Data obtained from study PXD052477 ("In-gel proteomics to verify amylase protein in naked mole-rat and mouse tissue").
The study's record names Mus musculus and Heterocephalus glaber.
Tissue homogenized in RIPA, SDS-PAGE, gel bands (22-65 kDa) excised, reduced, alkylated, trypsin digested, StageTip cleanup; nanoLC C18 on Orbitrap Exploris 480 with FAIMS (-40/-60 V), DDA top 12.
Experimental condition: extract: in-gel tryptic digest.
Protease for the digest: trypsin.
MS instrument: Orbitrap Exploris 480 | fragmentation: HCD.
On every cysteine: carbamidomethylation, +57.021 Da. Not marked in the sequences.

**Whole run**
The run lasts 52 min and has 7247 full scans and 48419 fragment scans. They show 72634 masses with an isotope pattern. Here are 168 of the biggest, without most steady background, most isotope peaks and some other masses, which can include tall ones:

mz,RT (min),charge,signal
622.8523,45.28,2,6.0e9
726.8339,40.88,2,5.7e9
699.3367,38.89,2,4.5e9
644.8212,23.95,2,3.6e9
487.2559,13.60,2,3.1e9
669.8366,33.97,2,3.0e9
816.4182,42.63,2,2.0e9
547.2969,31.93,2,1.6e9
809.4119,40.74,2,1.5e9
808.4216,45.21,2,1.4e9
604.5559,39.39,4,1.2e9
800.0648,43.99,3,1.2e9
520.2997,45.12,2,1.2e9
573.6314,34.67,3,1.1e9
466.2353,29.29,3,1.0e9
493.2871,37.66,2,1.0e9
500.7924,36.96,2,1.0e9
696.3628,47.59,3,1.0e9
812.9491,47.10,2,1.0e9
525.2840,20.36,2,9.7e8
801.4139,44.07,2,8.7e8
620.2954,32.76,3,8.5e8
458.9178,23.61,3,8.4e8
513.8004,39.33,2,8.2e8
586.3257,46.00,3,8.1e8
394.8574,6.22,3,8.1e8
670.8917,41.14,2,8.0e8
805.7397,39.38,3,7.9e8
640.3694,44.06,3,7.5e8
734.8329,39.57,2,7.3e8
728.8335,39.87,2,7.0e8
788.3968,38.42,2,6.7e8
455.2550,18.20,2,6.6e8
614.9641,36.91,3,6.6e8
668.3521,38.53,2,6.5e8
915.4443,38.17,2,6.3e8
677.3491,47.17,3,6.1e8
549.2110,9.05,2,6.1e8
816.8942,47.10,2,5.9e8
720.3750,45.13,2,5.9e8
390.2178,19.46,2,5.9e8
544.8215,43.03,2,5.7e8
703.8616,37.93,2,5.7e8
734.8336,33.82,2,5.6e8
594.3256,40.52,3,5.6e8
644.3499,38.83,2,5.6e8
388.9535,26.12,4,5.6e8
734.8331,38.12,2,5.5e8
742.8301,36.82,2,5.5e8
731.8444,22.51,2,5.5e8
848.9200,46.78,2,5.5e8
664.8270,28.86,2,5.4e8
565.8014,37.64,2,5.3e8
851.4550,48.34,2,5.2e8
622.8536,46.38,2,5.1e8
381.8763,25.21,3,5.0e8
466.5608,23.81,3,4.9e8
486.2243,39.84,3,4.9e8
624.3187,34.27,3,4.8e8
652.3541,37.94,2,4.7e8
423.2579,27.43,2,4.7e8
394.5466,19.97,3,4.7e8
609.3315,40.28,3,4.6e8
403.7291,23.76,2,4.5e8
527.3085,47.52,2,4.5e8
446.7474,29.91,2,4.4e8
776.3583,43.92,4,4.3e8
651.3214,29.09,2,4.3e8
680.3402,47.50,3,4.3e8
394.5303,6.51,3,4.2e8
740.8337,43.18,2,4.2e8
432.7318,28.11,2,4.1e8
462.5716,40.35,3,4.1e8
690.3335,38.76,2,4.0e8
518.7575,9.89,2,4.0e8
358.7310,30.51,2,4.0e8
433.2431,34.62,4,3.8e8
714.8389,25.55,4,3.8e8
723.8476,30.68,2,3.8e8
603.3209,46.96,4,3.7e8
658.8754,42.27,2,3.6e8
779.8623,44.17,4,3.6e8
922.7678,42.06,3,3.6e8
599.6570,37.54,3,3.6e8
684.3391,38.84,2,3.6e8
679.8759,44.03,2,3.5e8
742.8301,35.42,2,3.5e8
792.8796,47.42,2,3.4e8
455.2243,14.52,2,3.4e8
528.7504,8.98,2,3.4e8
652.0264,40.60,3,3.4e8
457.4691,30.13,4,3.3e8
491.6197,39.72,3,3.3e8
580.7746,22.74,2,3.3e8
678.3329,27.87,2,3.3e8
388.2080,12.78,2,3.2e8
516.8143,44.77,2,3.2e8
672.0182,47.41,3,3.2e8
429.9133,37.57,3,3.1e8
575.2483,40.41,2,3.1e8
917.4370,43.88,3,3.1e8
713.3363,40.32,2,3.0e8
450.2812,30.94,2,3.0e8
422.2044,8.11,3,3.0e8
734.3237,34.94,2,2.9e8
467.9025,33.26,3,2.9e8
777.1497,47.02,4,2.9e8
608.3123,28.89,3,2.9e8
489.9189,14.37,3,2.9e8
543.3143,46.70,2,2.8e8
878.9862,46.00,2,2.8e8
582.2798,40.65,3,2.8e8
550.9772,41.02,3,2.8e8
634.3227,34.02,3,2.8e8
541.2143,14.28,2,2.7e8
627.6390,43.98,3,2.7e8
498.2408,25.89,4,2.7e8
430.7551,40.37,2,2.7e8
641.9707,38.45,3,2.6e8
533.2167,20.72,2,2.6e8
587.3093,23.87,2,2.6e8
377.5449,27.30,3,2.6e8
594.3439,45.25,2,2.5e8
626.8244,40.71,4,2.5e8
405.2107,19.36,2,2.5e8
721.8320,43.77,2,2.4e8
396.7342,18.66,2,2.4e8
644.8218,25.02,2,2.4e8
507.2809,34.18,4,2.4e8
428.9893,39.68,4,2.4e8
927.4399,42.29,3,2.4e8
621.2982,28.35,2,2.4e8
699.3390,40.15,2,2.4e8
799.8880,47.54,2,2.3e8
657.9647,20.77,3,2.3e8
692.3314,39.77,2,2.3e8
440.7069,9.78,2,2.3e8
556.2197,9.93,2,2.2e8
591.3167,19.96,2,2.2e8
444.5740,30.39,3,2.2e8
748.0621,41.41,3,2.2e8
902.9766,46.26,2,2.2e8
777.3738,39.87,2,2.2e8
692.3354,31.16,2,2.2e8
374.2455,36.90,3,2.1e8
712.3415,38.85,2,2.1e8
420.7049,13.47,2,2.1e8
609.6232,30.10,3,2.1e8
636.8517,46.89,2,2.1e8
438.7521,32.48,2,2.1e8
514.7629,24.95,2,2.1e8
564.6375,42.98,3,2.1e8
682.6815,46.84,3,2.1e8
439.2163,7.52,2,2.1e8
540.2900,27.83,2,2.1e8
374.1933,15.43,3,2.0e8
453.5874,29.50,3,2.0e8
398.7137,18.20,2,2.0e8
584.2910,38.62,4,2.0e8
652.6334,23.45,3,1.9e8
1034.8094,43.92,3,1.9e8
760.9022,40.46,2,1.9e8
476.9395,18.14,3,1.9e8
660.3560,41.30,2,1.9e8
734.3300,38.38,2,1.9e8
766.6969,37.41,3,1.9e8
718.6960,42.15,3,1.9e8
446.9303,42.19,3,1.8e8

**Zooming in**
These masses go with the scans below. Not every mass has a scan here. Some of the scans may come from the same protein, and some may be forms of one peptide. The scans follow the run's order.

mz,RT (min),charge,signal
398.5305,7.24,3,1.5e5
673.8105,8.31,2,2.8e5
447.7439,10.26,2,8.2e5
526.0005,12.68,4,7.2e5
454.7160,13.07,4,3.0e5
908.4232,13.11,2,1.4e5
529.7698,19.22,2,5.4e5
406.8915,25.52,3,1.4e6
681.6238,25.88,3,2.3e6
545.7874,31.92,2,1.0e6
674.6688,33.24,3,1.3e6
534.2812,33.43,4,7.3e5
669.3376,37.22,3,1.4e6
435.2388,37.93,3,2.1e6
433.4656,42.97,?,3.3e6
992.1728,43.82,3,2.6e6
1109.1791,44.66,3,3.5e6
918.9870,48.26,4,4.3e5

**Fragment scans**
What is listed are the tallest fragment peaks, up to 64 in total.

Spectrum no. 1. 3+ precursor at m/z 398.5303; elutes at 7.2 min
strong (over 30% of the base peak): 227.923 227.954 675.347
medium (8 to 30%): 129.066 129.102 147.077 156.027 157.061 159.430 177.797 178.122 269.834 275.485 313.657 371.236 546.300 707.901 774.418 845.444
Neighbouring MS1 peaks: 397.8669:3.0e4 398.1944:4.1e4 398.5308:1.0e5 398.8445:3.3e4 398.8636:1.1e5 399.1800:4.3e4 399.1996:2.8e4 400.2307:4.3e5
Rank 1: SSSSAVEDQKR, probability 90%
Marked peaks: {"147.077": "a2", "157.061": "b2-H2O", "546.300": "y4", "675.347": "y5", "774.418": "y6", "845.444": "y7"}

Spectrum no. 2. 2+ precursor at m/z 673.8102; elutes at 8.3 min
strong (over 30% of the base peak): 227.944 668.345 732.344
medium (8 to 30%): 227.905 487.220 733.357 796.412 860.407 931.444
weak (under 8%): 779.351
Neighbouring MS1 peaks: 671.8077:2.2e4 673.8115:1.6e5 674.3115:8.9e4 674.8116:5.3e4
Rank 1: ADTQAQPQM(ox)QGR, probability 90%
Marked peaks: {"487.220": "b5", "668.345": "y6-CH4SO", "732.344": "y6", "860.407": "y7", "931.444": "y8"}

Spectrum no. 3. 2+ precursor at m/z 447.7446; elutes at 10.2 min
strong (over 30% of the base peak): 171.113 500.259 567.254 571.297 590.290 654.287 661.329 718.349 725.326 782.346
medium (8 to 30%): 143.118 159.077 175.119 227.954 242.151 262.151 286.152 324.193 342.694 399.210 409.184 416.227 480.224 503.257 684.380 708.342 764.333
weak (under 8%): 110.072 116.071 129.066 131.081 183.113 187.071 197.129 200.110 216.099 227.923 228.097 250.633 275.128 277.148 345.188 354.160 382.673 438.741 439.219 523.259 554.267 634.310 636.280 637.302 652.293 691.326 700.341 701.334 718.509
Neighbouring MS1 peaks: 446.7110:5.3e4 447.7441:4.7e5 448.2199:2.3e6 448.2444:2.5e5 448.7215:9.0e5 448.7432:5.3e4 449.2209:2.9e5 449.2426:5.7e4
Rank 1: (pyro)-QVLATHSR, probability 99%
Marked peaks: {"110.072": "imm(H)", "175.119": "y1", "183.113": "a2", "250.633": "y4++", "262.151": "y2", "277.148": "y5-H2O++", "286.152": "y5++", "324.193": "b3", "342.694": "y6++", "399.210": "y3", "438.741": "p-H2O++", "500.259": "y4", "554.267": "y5-NH3", "571.297": "y5", "684.380": "y6"}
Probable co-eluting peptide: LGASSASM(ox)R, 2+, precursor 448.22. Ions: b2 171.113, b3 242.151, y3 409.184, y4 480.224, y5 567.254, y6 654.287, y7 725.326, y8 782.346

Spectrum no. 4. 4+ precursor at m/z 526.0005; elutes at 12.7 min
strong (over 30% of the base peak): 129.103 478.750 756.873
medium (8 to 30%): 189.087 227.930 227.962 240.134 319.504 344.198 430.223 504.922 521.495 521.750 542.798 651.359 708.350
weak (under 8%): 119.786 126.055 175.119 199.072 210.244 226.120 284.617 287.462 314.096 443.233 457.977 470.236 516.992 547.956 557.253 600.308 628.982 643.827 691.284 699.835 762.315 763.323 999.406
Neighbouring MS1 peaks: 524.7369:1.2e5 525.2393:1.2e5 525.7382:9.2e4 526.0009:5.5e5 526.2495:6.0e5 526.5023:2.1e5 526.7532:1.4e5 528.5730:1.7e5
Rank 1: ESDEKPESDKPGDNIRER, probability 99%
Marked peaks: {"175.119": "y1", "189.087": "a2", "199.072": "b2-H2O", "314.096": "b3-H2O", "319.504": "y8+++", "344.198": "y5++", "430.223": "y7++", "443.233": "y3-NH3", "470.236": "y8-NH3++", "478.750": "y8++", "504.922": "y13+++", "521.495": "p-H2O++++", "521.750": "p-NH3++++", "542.798": "y9++", "600.308": "y10++", "628.982": "y16+++", "643.827": "y11++", "699.835": "y12-NH3++", "708.350": "y12++", "756.873": "y13++"}

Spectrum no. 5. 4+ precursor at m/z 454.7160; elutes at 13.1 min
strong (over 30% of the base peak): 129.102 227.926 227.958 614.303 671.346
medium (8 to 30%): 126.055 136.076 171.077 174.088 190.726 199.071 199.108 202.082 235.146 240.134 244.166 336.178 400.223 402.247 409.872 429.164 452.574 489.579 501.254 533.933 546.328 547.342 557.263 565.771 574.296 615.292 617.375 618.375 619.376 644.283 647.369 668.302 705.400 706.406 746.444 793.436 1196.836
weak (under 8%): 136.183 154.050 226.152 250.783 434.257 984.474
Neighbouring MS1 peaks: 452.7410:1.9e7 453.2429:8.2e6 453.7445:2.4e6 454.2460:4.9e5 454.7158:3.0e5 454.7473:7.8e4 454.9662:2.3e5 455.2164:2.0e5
Compared with scan 4, the neutral mass is about 285.14 Da lighter. Moved by the same mass, divided by the ion's charge: that scan's y8++ to 336.178 (y6++ here), y9++ to 400.223 (y7++ here), y11++ to 501.254 (y9++ here), y12++ to 565.771 (y10++ here), y13++ to 614.303 (y11++ here).
Rank 1: ESDEKPESDKPGDNIR, probability 99%
Marked peaks: {"199.071": "b2-H2O", "336.178": "y6++", "400.223": "y7++", "402.247": "y3", "409.872": "y11+++", "429.164": "internal-PESD", "452.574": "y12+++", "501.254": "y9++", "533.933": "y14+++", "557.263": "y5-NH3", "565.771": "y10++", "574.296": "y5", "614.303": "y11++", "671.346": "y6", "984.474": "y9-NH3"}

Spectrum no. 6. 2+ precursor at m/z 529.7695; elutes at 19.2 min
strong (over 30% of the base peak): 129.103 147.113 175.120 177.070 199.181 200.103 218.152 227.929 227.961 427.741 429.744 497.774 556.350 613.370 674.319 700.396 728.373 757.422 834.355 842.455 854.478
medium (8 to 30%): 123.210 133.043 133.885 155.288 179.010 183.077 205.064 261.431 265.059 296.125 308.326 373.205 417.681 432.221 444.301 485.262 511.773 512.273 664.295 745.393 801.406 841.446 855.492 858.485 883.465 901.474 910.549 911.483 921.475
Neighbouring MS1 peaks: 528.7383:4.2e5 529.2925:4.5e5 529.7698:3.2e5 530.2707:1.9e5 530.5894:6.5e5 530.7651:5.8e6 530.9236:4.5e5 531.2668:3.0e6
Rank 1: M(ox)GPGSGPGALAK, probability 99%
Marked peaks: {"129.103": "y1-H2O", "147.113": "y1", "177.070": "a2", "205.064": "b2", "218.152": "y2", "427.741": "y10++", "497.774": "p-CH4SO++", "556.350": "y6", "613.370": "y7", "700.396": "y8", "757.422": "y9", "854.478": "y10", "911.483": "y11"}

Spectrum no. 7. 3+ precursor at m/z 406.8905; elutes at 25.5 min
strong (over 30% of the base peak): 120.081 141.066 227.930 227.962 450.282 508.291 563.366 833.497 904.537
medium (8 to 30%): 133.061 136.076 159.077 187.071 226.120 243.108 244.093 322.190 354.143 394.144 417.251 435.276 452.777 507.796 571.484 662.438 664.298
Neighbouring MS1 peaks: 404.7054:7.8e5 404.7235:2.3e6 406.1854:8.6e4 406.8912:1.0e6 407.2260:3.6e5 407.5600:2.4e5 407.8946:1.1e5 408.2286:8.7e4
Rank 1: ADQAGNVIFRK, probability 99%
Marked peaks: {"120.081": "imm(F)", "159.077": "a2", "187.071": "b2", "243.108": "internal-AGN", "244.093": "internal-DQ", "417.251": "y7++", "450.282": "y3", "452.777": "y8++", "508.291": "y9-NH3++", "563.366": "y4", "662.438": "y5", "833.497": "y7", "904.537": "y8"}

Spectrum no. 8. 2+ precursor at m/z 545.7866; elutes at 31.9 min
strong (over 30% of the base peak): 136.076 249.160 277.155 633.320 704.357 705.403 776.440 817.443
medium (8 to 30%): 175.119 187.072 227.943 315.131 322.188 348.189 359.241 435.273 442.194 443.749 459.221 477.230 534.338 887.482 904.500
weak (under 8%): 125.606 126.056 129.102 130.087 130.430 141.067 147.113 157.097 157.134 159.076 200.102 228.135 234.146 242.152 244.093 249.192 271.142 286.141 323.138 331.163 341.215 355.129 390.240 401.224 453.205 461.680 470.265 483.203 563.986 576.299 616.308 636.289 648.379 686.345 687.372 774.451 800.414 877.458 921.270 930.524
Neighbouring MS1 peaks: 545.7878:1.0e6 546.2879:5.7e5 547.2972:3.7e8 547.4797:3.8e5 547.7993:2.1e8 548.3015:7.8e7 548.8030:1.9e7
Compared with scan 7, this peptide measures about 128.09 Da lighter. Recurring here: scan 7's b2. Shifted by that mass: that scan's y3 to 322.188 (y2 here), y4 to 435.273 (y3 here), y5 to 534.338 (y4 here), y7 to 705.403 (y6 here), y8 to 776.440 (y7 here).
Rank 1: ADQAGNVIFR, probability 99%
Marked peaks: {"159.076": "a2", "175.119": "y1", "187.072": "b2", "271.142": "internal-GNV", "315.131": "b3", "322.188": "y2", "435.273": "y3", "534.338": "y4", "648.379": "y5", "705.403": "y6", "776.440": "y7", "887.482": "y8-NH3", "904.500": "y8"}

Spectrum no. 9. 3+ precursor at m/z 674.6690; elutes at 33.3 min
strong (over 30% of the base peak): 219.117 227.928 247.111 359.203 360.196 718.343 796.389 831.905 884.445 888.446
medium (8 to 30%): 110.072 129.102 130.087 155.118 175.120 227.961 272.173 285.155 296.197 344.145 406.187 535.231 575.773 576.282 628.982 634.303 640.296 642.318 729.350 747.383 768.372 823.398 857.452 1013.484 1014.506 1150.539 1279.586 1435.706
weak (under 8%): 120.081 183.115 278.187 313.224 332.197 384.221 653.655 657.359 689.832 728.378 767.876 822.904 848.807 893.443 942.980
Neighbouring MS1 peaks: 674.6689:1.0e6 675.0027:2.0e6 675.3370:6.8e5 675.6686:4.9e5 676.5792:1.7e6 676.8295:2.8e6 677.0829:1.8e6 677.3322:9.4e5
Rank 1: M(ox)VLAGVGVEHEHLVECAR, probability 99%
Marked peaks: {"110.072": "imm(H)", "175.120": "y1", "183.115": "b2-CH4SO", "219.117": "a2", "247.111": "b2", "285.155": "internal-AGVG", "296.197": "b3-CH4SO", "332.197": "a3", "360.196": "b3", "406.187": "y3", "535.231": "y4", "575.773": "y9++", "634.303": "y5", "640.296": "y10++", "689.832": "y11++", "718.343": "y12++", "747.383": "y6", "767.876": "y13++", "768.372": "y13++ iso1", "796.389": "y14++", "822.904": "y15-H2O++", "823.398": "y15-NH3++", "831.905": "y15++", "884.445": "y7", "888.446": "y16++", "1013.484": "y8", "1150.539": "y9", "1279.586": "y10"}

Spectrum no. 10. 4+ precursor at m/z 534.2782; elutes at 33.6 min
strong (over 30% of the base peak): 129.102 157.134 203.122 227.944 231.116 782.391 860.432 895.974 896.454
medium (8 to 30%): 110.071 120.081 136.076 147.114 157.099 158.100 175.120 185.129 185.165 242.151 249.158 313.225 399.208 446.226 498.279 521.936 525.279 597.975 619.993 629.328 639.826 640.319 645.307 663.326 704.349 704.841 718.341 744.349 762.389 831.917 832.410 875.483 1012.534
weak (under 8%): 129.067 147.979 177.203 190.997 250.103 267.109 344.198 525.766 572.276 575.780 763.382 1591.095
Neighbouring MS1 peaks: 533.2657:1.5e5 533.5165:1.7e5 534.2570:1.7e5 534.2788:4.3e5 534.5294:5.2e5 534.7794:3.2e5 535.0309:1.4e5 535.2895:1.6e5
Rank 1: MVLAGVGVEHEHLVECARK, probability 99%
Marked peaks: {"110.071": "imm(H)", "129.067": "internal-AG", "129.102": "y1-H2O", "147.114": "y1", "157.099": "internal-GV", "157.134": "internal-LA-CO", "185.129": "internal-LA", "203.122": "a2", "231.116": "b2", "242.151": "internal-LAG", "267.109": "internal-EH", "344.198": "b3", "521.936": "y13+++", "639.826": "y10++", "645.307": "y5-H2O", "663.326": "y5", "704.349": "y11++", "762.389": "y6", "782.391": "y13++", "831.917": "y14++", "860.432": "y15++", "875.483": "y7", "1012.534": "y8"}

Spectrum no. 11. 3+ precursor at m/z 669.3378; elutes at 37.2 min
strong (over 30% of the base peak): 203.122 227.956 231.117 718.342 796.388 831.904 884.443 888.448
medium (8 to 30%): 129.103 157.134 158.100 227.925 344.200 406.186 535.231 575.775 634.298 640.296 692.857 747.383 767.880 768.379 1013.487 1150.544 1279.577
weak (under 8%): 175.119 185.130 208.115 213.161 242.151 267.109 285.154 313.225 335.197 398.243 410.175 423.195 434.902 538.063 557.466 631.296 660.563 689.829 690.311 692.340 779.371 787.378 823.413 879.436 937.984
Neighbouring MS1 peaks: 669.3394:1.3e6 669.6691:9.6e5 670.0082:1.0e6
Compared with scan 9, this peptide measures about 15.99 Da lighter. Shared peaks include scan 9's y10, y10++, y11++, y12++, y13++, y14++, y15++ and y16++. Shifted by that mass: scan 9's b2 to 231.117, b3 to 344.200.
Rank 1: MVLAGVGVEHEHLVECAR, probability 99%
Marked peaks: {"157.134": "internal-LA-CO", "175.119": "y1", "185.130": "internal-LA", "203.122": "a2", "213.161": "internal-VL", "231.117": "b2", "242.151": "internal-LAG", "267.109": "internal-EH", "285.154": "internal-AGVG", "344.200": "b3", "406.186": "y3", "535.231": "y4", "575.775": "y9++", "631.296": "y10-H2O++", "634.298": "y5", "640.296": "y10++", "689.829": "y11++", "718.342": "y12++", "747.383": "y6", "767.880": "y13++", "768.379": "y13++ iso1", "787.378": "y14-H2O++", "796.388": "y14++", "831.904": "y15++", "879.436": "y16-H2O++", "884.443": "y7", "888.448": "y16++", "937.984": "y17++", "1013.487": "y8", "1150.544": "y9", "1279.577": "y10"}

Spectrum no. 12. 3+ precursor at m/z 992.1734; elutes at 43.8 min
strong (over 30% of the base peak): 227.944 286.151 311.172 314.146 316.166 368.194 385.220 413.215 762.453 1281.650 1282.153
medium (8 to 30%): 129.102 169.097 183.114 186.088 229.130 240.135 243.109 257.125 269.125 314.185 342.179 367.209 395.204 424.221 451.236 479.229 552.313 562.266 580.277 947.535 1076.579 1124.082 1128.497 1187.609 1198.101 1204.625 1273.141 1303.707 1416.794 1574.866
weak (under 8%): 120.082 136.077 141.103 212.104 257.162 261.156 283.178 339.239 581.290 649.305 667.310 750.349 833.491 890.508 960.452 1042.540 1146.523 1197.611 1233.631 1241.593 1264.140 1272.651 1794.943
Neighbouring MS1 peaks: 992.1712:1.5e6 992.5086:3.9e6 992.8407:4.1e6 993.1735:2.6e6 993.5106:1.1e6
Rank 1: AGGAGVPAFYTSTGYGTLVQEGGAPIKYNK, probability 99%
Marked peaks: {"120.082": "imm(F)", "129.102": "y1-H2O", "136.077": "imm(Y)", "141.103": "internal-PA-CO", "169.097": "internal-PA", "186.088": "b3", "229.130": "a4", "243.109": "internal-GGAG", "257.125": "b4", "261.156": "y2", "286.151": "a5", "314.146": "b5", "316.166": "internal-PAF", "339.239": "internal-PIK", "385.220": "a6", "395.204": "b6-H2O", "413.215": "b6", "424.221": "y3", "479.229": "internal-PAFY", "552.313": "y4", "580.277": "internal-PAFYT", "667.310": "internal-PAFYTS", "762.453": "y6", "833.491": "y7", "890.508": "y8", "947.535": "y9", "1042.540": "y20++", "1076.579": "y10", "1124.082": "y21++", "1187.609": "y11-NH3", "1197.611": "y22++", "1272.651": "y24-H2O++", "1273.141": "y24-NH3++", "1281.650": "y24++", "1282.153": "y24++ iso1", "1303.707": "y12", "1416.794": "y13", "1574.866": "y15", "1794.943": "y17"}

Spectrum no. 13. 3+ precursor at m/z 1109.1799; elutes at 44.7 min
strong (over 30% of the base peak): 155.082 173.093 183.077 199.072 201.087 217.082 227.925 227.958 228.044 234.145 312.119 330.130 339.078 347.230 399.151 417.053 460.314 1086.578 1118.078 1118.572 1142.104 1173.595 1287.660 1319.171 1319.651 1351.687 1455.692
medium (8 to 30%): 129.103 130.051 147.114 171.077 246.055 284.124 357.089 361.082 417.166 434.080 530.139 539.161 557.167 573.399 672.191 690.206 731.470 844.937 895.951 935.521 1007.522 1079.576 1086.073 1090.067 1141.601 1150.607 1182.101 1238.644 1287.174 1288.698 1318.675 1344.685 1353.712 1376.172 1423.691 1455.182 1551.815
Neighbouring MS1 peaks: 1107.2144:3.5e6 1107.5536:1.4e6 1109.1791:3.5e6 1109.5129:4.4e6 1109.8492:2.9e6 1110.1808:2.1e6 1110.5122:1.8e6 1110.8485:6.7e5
Rank 1: unidentified
Some peaks fit a peptide that may have been co-isolated: EAESCDCLQGFQLTHSLGGGTGSGM(ox)GTLLISK, 3+, precursor 1109.85. Ions: y1 147.114, b2 201.087, y2 234.145, b3 330.130, y3 347.230, y4 460.314, y5 573.399, y7 731.470, y9 935.521, y11 1079.576, y15 1351.687, y17 1551.815

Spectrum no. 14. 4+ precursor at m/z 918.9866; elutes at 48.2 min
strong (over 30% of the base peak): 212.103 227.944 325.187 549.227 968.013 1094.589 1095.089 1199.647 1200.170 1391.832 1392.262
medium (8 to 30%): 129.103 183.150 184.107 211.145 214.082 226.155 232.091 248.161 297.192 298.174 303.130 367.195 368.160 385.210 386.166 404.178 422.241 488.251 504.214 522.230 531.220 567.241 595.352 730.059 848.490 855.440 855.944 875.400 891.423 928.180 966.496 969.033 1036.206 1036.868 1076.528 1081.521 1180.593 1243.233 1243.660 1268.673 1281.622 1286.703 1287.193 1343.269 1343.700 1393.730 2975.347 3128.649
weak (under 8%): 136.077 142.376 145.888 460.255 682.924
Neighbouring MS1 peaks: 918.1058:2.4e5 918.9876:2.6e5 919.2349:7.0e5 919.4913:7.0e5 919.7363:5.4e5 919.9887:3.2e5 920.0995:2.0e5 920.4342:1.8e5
Rank 1: SSGATYPNIPLSSPLPGVPKPIFATVDGQEKFETK, probability 90%
Marked peaks: {"129.103": "y1-H2O", "136.077": "imm(Y)", "214.082": "b3-H2O", "232.091": "b3", "248.161": "y2", "298.174": "internal-PLS", "303.130": "b4", "325.187": "internal-PNI", "385.210": "internal-PLSS", "386.166": "b5-H2O", "404.178": "b5", "422.241": "internal-PNIP", "488.251": "internal-YPNI", "549.227": "b6-H2O", "567.241": "b6", "730.059": "y20+++", "855.440": "y15++", "855.944": "y15++ iso1", "891.423": "b9", "928.180": "y26+++", "966.496": "y8", "968.013": "y17++", "1081.521": "y9", "1094.589": "y20++", "1095.089": "y20++ iso1", "1180.593": "y10", "1199.647": "y22++", "1281.622": "y11", "1286.703": "y24++"}

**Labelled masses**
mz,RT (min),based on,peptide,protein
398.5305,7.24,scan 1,SSSSAVEDQKR,Bsn
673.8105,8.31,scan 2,ADTQAQPQM(ox)QGR,Bsn
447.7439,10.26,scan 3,(pyro)-QVLATHSR,Pmpca
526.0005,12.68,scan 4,ESDEKPESDKPGDNIRER,Succinyl-CoA:3-ketoacid-coenzyme A transferase (G5C4R0)
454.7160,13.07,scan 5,ESDEKPESDKPGDNIR,Succinyl-CoA:3-ketoacid-coenzyme A transferase (G5C4R0)
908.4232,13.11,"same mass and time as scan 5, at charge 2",ESDEKPESDKPGDNIR,Succinyl-CoA:3-ketoacid-coenzyme A transferase (G5C4R0)
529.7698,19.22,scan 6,M(ox)GPGSGPGALAK,Bsn
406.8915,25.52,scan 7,ADQAGNVIFRK,Succinyl-CoA:3-ketoacid-coenzyme A transferase (G5C4R0)
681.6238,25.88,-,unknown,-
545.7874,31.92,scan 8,ADQAGNVIFR,Succinyl-CoA:3-ketoacid-coenzyme A transferase (G5C4R0)
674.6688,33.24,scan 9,M(ox)VLAGVGVEHEHLVECAR,Pmpca
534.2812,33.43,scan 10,MVLAGVGVEHEHLVECARK,Pmpca
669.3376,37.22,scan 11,MVLAGVGVEHEHLVECAR,Pmpca
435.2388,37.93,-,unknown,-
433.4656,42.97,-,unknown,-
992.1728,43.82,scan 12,AGGAGVPAFYTSTGYGTLVQEGGAPIKYNK,Succinyl-CoA:3-ketoacid-coenzyme A transferase (G5C4R0)
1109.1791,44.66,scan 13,unknown,-
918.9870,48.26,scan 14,SSGATYPNIPLSSPLPGVPKPIFATVDGQEKFETK,Pmpca

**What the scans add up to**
- Scans 1, 2 and 6: 3 peptides of Protein bassoon (Bsn, O88737, Mus musculus). These scans cover residues 418-429, 765-775 and 3748-3759 of its 3942 residues.
- Scans 3, 9, 10, 11 and 14: 4 peptides of Mitochondrial-processing peptidase subunit alpha (Pmpca, Q9DC61, Mus musculus). These scans cover residues 33-67, 250-268 and 451-458 of its 524 residues.
- Scans 4, 5, 7, 8 and 12: 5 peptides of Succinyl-CoA:3-ketoacid-coenzyme A transferase (GW7_19761, G5C4R0, Heterocephalus glaber). These scans cover residues 169-198, 237-247 and 309-326 of its 542 residues.